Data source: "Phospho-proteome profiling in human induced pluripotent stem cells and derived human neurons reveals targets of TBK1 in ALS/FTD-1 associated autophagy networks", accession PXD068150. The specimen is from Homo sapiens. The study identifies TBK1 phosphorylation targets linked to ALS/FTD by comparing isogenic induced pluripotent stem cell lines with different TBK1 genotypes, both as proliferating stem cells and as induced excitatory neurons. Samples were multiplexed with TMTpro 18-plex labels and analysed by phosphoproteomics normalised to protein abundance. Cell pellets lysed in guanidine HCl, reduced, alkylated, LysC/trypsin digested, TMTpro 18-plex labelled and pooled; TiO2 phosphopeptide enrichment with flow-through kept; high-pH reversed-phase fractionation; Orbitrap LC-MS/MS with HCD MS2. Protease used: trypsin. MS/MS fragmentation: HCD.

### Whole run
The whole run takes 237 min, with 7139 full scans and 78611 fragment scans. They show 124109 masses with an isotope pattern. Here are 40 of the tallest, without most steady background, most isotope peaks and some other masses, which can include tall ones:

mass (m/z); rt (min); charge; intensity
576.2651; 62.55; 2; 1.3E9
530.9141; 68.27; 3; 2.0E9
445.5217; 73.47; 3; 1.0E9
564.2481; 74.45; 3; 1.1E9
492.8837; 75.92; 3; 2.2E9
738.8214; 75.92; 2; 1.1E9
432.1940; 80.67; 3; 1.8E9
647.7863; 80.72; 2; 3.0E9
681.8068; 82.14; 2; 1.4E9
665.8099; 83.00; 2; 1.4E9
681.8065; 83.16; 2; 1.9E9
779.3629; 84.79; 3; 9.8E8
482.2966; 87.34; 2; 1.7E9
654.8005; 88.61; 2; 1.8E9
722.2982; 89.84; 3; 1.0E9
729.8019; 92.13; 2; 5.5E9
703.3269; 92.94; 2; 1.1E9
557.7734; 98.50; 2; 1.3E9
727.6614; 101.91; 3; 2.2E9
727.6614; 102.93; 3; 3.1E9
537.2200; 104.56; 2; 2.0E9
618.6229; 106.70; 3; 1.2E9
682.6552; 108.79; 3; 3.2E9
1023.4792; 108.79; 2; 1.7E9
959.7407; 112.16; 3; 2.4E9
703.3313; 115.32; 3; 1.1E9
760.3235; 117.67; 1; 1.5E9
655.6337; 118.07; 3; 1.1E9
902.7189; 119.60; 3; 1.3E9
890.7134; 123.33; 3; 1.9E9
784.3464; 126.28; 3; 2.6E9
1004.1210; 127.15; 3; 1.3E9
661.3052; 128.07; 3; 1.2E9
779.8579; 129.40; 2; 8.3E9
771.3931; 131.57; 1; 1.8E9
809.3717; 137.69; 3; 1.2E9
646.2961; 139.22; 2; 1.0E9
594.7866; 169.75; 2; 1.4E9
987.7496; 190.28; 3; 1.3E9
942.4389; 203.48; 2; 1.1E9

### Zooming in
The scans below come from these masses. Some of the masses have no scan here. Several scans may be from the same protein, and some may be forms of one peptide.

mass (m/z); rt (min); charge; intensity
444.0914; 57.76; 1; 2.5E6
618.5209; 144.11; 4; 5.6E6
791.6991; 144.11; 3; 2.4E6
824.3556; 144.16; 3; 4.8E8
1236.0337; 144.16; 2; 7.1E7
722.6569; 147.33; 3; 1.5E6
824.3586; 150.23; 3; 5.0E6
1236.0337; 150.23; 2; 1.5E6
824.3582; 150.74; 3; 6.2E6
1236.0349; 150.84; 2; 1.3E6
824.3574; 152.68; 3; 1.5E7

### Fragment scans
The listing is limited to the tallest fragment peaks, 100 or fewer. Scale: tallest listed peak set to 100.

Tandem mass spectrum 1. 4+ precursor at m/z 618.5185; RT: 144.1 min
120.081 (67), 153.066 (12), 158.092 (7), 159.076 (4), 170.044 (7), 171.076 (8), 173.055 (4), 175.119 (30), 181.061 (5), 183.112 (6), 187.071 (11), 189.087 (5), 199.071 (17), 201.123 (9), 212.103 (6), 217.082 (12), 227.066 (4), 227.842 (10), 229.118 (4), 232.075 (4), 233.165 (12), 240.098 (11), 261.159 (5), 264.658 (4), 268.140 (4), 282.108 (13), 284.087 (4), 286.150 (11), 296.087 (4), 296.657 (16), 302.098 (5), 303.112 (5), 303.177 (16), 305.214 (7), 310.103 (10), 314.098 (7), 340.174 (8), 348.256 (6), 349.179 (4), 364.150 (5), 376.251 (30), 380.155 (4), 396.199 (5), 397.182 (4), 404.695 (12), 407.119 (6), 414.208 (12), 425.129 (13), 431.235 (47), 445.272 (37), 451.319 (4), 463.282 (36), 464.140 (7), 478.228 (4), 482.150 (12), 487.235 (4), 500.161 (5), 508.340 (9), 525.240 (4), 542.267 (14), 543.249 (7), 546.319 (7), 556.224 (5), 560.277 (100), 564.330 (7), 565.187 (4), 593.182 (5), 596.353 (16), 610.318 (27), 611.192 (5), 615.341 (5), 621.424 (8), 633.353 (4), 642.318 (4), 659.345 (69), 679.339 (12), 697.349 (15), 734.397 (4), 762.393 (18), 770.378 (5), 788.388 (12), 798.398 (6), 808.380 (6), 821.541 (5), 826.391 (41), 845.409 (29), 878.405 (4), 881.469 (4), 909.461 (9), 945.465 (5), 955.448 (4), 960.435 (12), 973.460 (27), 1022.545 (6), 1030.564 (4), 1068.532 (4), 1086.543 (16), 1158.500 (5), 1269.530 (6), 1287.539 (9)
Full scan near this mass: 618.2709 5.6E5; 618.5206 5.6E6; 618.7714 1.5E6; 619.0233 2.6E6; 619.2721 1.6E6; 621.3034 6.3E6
Marked peaks: 120.081 imm(F) | 158.092 y1-NH3 | 159.076 internal GE-CO | 173.055 internal DG | 175.119 y1 | 187.071 internal GE | 189.087 internal SE-CO | 199.071 internal SE-H2O | 201.123 internal EV-CO | 217.082 internal SE | 229.118 internal EV | 233.165 internal FL-CO | 261.159 internal FL | 284.087 internal EDG-H2O | 286.150 y2-NH3 | 302.098 internal EDG | 303.177 y2 | 305.214 intact tag | 348.256 a1 | 364.150 internal SEF | 376.251 b1 | 414.208 y3-NH3 | 431.235 y3 | 445.272 b2-H2O | 463.282 b2 | 542.267 y4-H2O | 543.249 y4-NH3 | 546.319 b3-CH4SO | 560.277 y4 | 610.318 b3 | 633.353 b4-CH4SO | 642.318 y5-NH3 | 659.345 y5 | 679.339 b4-H2O | 697.349 b4 | 762.393 b5-CH4SO | 770.378 y6-H2O | 788.388 y6 | 798.398 a5 | 808.380 b5-H2O | 826.391 b5 | 845.409 y7 | 909.461 b6-CH4SO | 945.465 a6 | 955.448 b6-H2O | 960.435 y8 | 973.460 b6 | 1022.545 b7-CH4SO | 1068.532 b7-H2O | 1086.543 b7 | 1158.500 y10-H3PO4 | 1287.539 y11-H3PO4
Interpretation: [TMTpro]-ASM[Oxidation]SEFLES[Phospho]EDGEVEQQR
Probability correct: 99%
Source protein: Polycomb protein SUZ12 (SUZ12, Q15022)

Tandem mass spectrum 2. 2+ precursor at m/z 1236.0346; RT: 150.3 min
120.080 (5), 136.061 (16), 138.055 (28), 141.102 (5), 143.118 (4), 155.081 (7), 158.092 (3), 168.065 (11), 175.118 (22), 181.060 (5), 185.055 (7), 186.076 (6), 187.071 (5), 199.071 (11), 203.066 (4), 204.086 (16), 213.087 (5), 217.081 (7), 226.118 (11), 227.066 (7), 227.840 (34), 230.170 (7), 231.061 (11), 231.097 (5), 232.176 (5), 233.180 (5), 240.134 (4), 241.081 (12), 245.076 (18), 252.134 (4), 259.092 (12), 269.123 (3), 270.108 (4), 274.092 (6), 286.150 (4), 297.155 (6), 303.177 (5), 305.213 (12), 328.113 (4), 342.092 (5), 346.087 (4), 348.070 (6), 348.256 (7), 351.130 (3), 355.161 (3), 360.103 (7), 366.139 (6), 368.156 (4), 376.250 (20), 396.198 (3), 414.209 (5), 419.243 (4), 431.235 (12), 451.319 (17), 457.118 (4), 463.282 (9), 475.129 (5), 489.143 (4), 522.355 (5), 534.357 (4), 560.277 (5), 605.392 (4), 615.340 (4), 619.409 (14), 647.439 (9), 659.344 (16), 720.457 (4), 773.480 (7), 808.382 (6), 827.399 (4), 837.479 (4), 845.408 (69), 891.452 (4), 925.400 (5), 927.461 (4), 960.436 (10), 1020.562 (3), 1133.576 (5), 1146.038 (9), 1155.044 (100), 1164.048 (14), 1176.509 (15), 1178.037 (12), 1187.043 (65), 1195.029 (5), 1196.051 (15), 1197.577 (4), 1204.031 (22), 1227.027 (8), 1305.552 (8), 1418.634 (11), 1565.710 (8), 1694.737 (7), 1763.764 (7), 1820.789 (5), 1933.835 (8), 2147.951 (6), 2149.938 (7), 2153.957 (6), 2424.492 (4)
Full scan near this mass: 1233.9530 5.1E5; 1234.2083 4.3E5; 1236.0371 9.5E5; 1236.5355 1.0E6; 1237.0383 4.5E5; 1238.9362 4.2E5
Same neutral mass as scan 1, in a different charge state, but 6 min later. A modification may sit on another residue here, which would move the fragments between the two sites. The peaks in common include that scan's b2, y1, y2, y3, y4, y5, y7 and y8.
Marked peaks: 120.080 imm(F) | 158.092 y1-NH3 | 175.118 y1 | 286.150 y2-NH3 | 303.177 y2 | 305.213 intact tag | 348.256 a1 | 376.250 b1 | 414.209 y3-NH3 | 431.235 y3 | 463.282 b2 | 560.277 y4 | 659.344 y5 | 808.382 b5-H3PO4 | 827.399 y7-H2O | 845.408 y7 | 960.436 y8 | 1176.509 y10 | 1187.043 p-H3PO4²⁺ | 1197.577 b8-H3PO4 | 1204.031 p-CH4SO²⁺ | 1227.027 p-H2O²⁺ | 1305.552 y11 | 1418.634 y12 | 1565.710 y13 | 1694.737 y14 | 1763.764 y15-H3PO4
Interpretation: [TMTpro]-ASM[Oxidation]S[Phospho]EFLESEDGEVEQQR
Probability correct: 99%
Source protein: Polycomb protein SUZ12 (SUZ12, Q15022)

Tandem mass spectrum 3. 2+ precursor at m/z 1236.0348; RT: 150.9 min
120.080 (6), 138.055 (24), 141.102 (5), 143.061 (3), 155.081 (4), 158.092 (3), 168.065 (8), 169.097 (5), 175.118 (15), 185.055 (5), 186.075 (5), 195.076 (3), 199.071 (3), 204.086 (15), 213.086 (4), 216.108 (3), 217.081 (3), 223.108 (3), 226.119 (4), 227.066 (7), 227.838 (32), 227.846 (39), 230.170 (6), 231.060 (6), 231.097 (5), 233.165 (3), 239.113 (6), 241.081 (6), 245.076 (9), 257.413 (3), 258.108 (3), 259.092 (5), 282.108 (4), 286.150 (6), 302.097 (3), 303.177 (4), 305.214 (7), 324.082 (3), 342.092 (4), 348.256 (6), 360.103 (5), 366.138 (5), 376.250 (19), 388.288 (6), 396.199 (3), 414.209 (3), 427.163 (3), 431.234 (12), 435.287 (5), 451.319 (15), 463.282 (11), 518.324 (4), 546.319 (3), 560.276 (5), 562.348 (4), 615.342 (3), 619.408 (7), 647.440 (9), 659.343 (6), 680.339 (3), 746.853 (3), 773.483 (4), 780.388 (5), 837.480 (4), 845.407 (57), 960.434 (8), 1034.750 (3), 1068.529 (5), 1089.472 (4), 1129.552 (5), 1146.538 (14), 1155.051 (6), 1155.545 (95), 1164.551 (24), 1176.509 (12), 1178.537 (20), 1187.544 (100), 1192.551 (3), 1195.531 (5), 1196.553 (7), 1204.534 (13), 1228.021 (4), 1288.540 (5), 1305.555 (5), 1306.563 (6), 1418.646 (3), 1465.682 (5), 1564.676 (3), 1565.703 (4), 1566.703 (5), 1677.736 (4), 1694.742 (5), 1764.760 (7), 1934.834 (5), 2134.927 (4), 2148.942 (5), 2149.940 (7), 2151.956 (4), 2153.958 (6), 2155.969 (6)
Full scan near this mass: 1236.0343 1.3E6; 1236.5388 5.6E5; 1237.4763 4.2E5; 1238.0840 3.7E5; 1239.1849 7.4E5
The same precursor as scan 2. Shared peaks include scan 2's y5, y7, y8, y10, y11, y12, y13 and y14.
Marked peaks: 120.080 imm(F) | 158.092 y1-NH3 | 175.118 y1 | 286.150 y2-NH3 | 302.097 internal EDG | 303.177 y2 | 305.214 intact tag | 348.256 a1 | 376.250 b1 | 414.209 y3-NH3 | 431.234 y3 | 435.287 a2 | 463.282 b2 | 546.319 b3-CH4SO | 560.276 y4 | 659.343 y5 | 845.407 y7 | 960.434 y8 | 1068.529 b7-H3PO4 | 1089.472 y9 | 1176.509 y10 | 1305.555 y11 | 1306.563 y11+i | 1418.646 y12 | 1565.703 y13 | 1566.703 y13+i | 1694.742 y14
Interpretation: [TMTpro]-ASM[Oxidation]S[Phospho]EFLESEDGEVEQQR
Probability correct: 98%
Source protein: Polycomb protein SUZ12 (SUZ12, Q15022)

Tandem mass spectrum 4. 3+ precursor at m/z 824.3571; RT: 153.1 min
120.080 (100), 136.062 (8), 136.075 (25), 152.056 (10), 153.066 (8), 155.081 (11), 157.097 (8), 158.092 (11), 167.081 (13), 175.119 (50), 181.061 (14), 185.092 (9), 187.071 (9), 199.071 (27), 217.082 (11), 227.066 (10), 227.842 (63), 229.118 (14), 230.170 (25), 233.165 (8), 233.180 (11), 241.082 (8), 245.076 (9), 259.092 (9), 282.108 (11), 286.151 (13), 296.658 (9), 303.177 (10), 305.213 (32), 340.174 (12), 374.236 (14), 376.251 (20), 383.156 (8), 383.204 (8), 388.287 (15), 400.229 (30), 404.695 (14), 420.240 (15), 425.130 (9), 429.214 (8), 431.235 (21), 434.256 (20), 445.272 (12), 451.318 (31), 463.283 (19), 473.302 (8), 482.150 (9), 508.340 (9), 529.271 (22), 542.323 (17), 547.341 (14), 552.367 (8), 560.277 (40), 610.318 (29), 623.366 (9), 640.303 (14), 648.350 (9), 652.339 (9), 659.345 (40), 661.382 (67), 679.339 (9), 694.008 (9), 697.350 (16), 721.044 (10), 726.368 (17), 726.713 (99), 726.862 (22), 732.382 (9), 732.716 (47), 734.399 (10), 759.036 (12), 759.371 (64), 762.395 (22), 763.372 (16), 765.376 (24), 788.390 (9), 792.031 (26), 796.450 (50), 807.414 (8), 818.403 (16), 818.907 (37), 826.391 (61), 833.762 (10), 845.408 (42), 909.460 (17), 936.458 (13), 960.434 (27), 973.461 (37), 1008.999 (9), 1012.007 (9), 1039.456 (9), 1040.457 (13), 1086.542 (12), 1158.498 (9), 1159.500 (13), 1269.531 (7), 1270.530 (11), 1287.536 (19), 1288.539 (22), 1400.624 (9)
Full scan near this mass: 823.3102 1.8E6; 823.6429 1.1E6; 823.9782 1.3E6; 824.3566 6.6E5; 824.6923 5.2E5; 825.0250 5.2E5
Same neutral mass as scan 1, at another charge, but 9 min later. The peaks in common include scan 1's y1, y2, y3, y4, y5, y6, y7 and y8.
Marked peaks: 120.080 imm(F) | 158.092 y1-NH3 | 175.119 y1 | 286.151 y2-NH3 | 303.177 y2 | 305.213 intact tag | 376.251 b1 | 431.235 y3 | 445.272 b2-H2O | 463.283 b2 | 560.277 y4 | 610.318 b3 | 659.345 y5 | 679.339 b4-H2O | 697.350 b4 | 762.395 b5-CH4SO | 788.390 y6 | 826.391 b5 | 845.408 y7 | 909.460 b6-CH4SO | 960.434 y8 | 973.461 b6 | 1086.542 b7 | 1158.498 y10-H3PO4 | 1287.536 y11-H3PO4 | 1288.539 y11-H3PO4+i | 1400.624 y12-H3PO4
Interpretation: [TMTpro]-ASM[Oxidation]SEFLES[Phospho]EDGEVEQQR
Probability correct: 99%
Source protein: Polycomb protein SUZ12 (SUZ12, Q15022)

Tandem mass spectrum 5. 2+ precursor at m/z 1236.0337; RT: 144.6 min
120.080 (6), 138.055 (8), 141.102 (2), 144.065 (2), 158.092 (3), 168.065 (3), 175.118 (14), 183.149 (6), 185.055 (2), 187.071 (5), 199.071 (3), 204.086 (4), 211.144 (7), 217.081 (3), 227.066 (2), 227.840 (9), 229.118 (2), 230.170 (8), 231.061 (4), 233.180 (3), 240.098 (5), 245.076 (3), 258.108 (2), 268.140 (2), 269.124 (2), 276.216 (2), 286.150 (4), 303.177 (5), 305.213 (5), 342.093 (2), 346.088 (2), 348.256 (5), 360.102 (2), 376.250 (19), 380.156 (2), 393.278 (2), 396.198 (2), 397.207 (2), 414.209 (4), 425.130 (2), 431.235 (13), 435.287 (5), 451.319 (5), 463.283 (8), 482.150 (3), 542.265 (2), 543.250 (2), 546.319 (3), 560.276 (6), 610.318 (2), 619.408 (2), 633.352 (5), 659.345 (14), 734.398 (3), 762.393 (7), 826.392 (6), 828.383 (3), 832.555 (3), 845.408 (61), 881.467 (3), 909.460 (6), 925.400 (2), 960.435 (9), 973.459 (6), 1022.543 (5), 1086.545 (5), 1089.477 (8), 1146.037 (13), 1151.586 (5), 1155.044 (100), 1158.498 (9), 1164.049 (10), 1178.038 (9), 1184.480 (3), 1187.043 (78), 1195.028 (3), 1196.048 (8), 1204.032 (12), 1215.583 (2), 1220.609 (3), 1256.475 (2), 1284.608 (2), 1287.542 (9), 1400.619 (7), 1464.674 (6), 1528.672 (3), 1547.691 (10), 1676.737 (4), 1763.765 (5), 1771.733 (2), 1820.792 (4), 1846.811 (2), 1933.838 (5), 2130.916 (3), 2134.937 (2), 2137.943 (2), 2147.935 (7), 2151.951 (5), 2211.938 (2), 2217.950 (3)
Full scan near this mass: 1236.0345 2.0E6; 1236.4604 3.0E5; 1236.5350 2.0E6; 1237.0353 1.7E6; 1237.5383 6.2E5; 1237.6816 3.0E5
Same precursor as scan 2, but 6 min earlier. A modification may sit on another residue here, which would move the fragments between the two sites. Recurring here: scan 2's b2, y1, y2, y3, y4, y5, y7 and y8.
Marked peaks: 120.080 imm(F) | 158.092 y1-NH3 | 175.118 y1 | 187.071 internal GE | 199.071 internal SE-H2O | 217.081 internal SE | 227.066 internal ED-H2O | 229.118 internal EV | 240.098 internal EQ-H2O | 245.076 internal ED | 258.108 internal EQ | 286.150 y2-NH3 | 303.177 y2 | 305.213 intact tag | 348.256 a1 | 376.250 b1 | 414.209 y3-NH3 | 431.235 y3 | 435.287 a2 | 463.283 b2 | 542.265 y4-H2O | 543.250 y4-NH3 | 546.319 b3-CH4SO | 560.276 y4 | 610.318 b3 | 633.352 b4-CH4SO | 659.345 y5 | 762.393 b5-CH4SO | 826.392 b5 | 828.383 y7-NH3 | 845.408 y7 | 909.460 b6-CH4SO | 960.435 y8 | 973.459 b6 | 1022.543 b7-CH4SO | 1086.545 b7 | 1089.477 y9 | 1151.586 b8-CH4SO | 1158.498 y10-H3PO4 | 1187.043 p-H3PO4²⁺ | 1204.032 p-CH4SO²⁺ | 1215.583 b8 | 1256.475 y10 | 1284.608 b9-H3PO4 | 1287.542 y11-H3PO4 | 1400.619 y12-H3PO4 | 1528.672 b11-H3PO4 | 1547.691 y13-H3PO4 | 1676.737 y14-H3PO4 | 1763.765 y15-H3PO4
Interpretation: [TMTpro]-ASM[Oxidation]SEFLES[Phospho]EDGEVEQQR
Probability correct: 99%
Source protein: Polycomb protein SUZ12 (SUZ12, Q15022)

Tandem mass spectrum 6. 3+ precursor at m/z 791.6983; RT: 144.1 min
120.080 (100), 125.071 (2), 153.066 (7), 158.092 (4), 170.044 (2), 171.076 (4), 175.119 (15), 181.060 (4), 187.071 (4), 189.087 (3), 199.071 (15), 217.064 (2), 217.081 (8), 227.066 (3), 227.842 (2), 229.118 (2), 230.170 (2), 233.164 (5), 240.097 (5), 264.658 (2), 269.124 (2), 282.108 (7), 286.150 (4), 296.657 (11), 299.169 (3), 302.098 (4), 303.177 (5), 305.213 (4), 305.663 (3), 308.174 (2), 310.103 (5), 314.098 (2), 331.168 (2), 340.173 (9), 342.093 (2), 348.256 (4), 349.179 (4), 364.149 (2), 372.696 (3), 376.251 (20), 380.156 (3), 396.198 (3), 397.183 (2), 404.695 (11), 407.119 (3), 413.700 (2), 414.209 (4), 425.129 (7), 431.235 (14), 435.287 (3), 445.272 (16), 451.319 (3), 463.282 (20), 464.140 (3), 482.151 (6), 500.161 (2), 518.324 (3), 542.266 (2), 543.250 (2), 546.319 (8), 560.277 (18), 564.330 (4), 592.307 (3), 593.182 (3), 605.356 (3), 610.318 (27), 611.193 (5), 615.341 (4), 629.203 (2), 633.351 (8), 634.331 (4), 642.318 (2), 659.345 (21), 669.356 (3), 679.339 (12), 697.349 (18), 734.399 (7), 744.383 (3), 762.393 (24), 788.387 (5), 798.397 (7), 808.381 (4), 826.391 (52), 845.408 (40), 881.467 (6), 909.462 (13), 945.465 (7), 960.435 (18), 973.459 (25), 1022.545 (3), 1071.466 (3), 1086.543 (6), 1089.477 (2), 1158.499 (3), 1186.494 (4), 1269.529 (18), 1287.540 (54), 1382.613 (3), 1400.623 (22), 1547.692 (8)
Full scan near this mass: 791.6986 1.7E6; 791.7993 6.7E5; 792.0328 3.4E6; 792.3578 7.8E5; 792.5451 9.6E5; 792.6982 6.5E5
Compared with scan 1, this peptide measures about 97.97 Da lighter. Shared peaks include that scan's y1, y2, y3, y4, y5, y6, y7 and y8.
Marked peaks: 120.080 imm(F) | 158.092 y1-NH3 | 171.076 internal ES[Dehydrated]-CO | 175.119 y1 | 181.060 internal ES[Dehydrated]-H2O | 187.071 internal GE | 189.087 internal SE-CO | 199.071 internal ES[Dehydrated] | 217.081 internal SE | 229.118 internal EV | 286.150 y2-NH3 | 302.098 internal EDG | 303.177 y2 | 305.213 intact tag | 314.098 internal S[Dehydrated]ED | 348.256 a1 | 364.149 internal SEF | 376.251 b1 | 414.209 y3-NH3 | 431.235 y3 | 435.287 a2 | 445.272 b2-H2O | 463.282 b2 | 542.266 y4-H2O | 543.250 y4-NH3 | 546.319 b3-CH4SO | 560.277 y4 | 592.307 b3-H2O | 610.318 b3 | 633.351 b4-CH4SO | 642.318 y5-NH3 | 659.345 y5 | 669.356 a4 | 679.339 b4-H2O | 697.349 b4 | 762.393 b5-CH4SO | 788.387 y6 | 798.397 a5 | 808.381 b5-H2O | 826.391 b5 | 845.408 y7 | 909.462 b6-CH4SO | 945.465 a6 | 960.435 y8 | 973.459 b6 | 1022.545 b7-CH4SO | 1071.466 y9-H2O | 1086.543 b7 | 1089.477 y9 | 1158.499 y10 | 1269.529 y11-H2O | 1287.540 y11 | 1382.613 y12-H2O | 1400.623 y12 | 1547.692 y13
Interpretation: [TMTpro]-ASM[Oxidation]SEFLES[Dehydrated]EDGEVEQQR
Probability correct: 80%
Other contenders: [TMTpro]-ASM[Oxidation]SEFLE[Dehydrated]SEDGEVEQQR 5%
The peaks do not settle the modification site.
Source protein: Polycomb protein SUZ12 (SUZ12, Q15022)

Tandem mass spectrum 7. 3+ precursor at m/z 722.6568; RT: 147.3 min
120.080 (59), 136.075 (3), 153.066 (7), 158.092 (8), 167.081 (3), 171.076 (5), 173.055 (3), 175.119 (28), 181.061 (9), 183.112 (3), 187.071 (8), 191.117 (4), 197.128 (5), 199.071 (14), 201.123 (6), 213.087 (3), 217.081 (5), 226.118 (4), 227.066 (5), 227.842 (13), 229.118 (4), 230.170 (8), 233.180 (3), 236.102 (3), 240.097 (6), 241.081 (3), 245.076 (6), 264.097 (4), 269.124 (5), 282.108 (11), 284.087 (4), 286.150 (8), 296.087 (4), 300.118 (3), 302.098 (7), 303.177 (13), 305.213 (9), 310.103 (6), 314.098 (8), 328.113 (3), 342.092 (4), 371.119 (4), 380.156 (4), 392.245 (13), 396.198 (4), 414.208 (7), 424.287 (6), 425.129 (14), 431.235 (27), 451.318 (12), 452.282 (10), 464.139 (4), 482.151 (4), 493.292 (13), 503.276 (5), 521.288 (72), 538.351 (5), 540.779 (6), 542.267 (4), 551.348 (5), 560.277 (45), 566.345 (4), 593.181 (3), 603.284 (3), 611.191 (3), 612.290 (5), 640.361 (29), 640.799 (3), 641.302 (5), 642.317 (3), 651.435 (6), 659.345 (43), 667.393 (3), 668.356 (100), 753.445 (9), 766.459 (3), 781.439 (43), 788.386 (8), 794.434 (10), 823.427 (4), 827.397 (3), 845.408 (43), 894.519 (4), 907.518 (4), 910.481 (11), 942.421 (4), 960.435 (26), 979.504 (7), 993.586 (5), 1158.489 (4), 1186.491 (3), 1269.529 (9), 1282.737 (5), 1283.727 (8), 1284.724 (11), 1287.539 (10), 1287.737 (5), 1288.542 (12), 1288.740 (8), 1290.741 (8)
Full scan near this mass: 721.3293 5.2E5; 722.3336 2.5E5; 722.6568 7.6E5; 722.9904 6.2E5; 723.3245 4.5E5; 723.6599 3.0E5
Compared with scan 1, the neutral mass is about 305.10 Da lighter. Shared peaks include scan 1's y1, y2, y3, y4, y5, y6, y7 and y8. Moved by the same mass: scan 1's b4 to 392.245 (b1 here), b5 to 521.288 (b2 here), b6 to 668.356 (b3 here), b7 to 781.439 (b4 here).
Marked peaks: 120.080 imm(F) | 158.092 y1-NH3 | 173.055 internal DG | 175.119 y1 | 187.071 internal GE | 201.123 internal EV-CO | 217.081 internal ED-CO | 227.066 internal ED-H2O | 229.118 internal EV | 245.076 internal ED | 284.087 internal EDG-H2O | 286.150 y2-NH3 | 302.098 internal EDG | 303.177 y2 | 305.213 intact tag | 392.245 b1 | 414.208 y3-NH3 | 431.235 y3 | 493.292 a2 | 503.276 b2-H2O | 521.288 b2 | 542.267 y4-H2O | 560.277 y4 | 640.361 a3 | 642.317 y5-NH3 | 659.345 y5 | 668.356 b3 | 753.445 a4 | 781.439 b4 | 788.386 y6 | 827.397 y7-H2O | 845.408 y7 | 910.481 b5 | 942.421 y8-H2O | 960.435 y8 | 979.504 b6-H3PO4 | 1158.489 y10-H3PO4 | 1287.539 y11-H3PO4 | 1288.542 y11-H3PO4+i
Interpretation: [TMTpro]-SEFLES[Phospho]EDGEVEQQR
Probability correct: 99%
Source protein: Polycomb protein SUZ12 (SUZ12, Q15022)

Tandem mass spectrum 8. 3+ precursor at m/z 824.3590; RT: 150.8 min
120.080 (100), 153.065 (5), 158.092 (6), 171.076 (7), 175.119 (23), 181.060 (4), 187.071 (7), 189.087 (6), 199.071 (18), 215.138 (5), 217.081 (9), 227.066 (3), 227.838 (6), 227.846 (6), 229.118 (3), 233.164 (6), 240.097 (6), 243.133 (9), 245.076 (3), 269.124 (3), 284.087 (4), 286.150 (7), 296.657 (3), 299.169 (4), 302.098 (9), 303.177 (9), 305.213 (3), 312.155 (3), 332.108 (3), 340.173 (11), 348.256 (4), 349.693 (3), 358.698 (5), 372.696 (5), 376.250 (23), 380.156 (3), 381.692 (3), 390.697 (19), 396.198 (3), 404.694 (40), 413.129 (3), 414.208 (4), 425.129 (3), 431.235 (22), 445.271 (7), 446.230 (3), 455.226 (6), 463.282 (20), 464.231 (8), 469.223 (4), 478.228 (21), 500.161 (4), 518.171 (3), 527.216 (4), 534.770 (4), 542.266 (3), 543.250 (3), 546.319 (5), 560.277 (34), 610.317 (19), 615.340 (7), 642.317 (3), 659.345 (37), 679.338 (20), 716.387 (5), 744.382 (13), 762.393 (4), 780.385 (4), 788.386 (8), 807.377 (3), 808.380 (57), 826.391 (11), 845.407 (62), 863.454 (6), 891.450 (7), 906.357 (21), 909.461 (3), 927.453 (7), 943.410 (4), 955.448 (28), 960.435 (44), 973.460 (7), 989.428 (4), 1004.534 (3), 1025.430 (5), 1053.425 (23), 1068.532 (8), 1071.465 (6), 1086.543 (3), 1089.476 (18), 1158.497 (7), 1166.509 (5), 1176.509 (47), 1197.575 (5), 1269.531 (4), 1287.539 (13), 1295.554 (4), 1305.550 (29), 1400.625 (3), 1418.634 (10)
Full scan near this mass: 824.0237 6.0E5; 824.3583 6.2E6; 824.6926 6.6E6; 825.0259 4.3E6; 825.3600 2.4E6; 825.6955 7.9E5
The same neutral mass as scan 3, at another charge and at about the same time. The peaks in common include that scan's y4, y5, y7, y8, y9, y10, y11 and y12.
Marked peaks: 120.080 imm(F) | 158.092 y1-NH3 | 175.119 y1 | 187.071 internal GE | 189.087 internal ES-CO | 199.071 internal ES-H2O | 215.138 internal LE-CO | 217.081 internal ES | 227.066 internal ED-H2O | 229.118 internal EV | 243.133 internal LE | 245.076 internal ED | 284.087 internal EDG-H2O | 286.150 y2-NH3 | 302.098 internal EDG | 303.177 y2 | 305.213 intact tag | 332.108 internal SED | 348.256 a1 | 376.250 b1 | 414.208 y3-NH3 | 431.235 y3 | 445.271 b2-H2O | 463.282 b2 | 542.266 y4-H2O | 543.250 y4-NH3 | 546.319 b3-CH4SO | 560.277 y4 | 610.317 b3 | 642.317 y5-NH3 | 659.345 y5 | 679.338 b4-H3PO4 | 788.386 y6 | 808.380 b5-H3PO4 | 845.407 y7 | 906.357 b5 | 943.410 y8-NH3 | 955.448 b6-H3PO4 | 960.435 y8 | 989.428 b6-CH4SO | 1025.430 a6 | 1053.425 b6 | 1068.532 b7-H3PO4 | 1071.465 y9-H2O | 1089.476 y9 | 1158.497 y10-H2O | 1166.509 b7 | 1176.509 y10 | 1197.575 b8-H3PO4 | 1287.539 y11-H2O | 1295.554 b8 | 1305.550 y11 | 1400.625 y12-H2O | 1418.634 y12
Interpretation: [TMTpro]-ASM[Oxidation]S[Phospho]EFLESEDGEVEQQR
Probability correct: 99%
Source protein: Polycomb protein SUZ12 (SUZ12, Q15022)

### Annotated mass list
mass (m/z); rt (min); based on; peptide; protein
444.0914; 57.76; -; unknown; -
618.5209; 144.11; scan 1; [TMTpro]-ASM[Oxidation]SEFLES[Phospho]EDGEVEQQR; SUZ12
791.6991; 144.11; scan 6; [TMTpro]-ASM[Oxidation]SEFLES[Dehydrated]EDGEVEQQR (site uncertain); SUZ12
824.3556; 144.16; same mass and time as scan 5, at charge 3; [TMTpro]-ASM[Oxidation]SEFLES[Phospho]EDGEVEQQR; SUZ12
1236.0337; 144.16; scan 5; [TMTpro]-ASM[Oxidation]SEFLES[Phospho]EDGEVEQQR; SUZ12
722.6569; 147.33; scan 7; [TMTpro]-SEFLES[Phospho]EDGEVEQQR; SUZ12
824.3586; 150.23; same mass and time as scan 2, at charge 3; [TMTpro]-ASM[Oxidation]S[Phospho]EFLESEDGEVEQQR; SUZ12
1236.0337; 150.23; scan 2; [TMTpro]-ASM[Oxidation]S[Phospho]EFLESEDGEVEQQR; SUZ12
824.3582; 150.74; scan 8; [TMTpro]-ASM[Oxidation]S[Phospho]EFLESEDGEVEQQR; SUZ12
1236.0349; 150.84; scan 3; [TMTpro]-ASM[Oxidation]S[Phospho]EFLESEDGEVEQQR; SUZ12
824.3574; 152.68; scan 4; [TMTpro]-ASM[Oxidation]SEFLES[Phospho]EDGEVEQQR; SUZ12

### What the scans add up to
- Scans 1, 2, 3, 4, 5, 6, 7 and 8: 2 peptides of Polycomb protein SUZ12 (SUZ12, Q15022). These scans cover residues 538-555 of its 739 residues.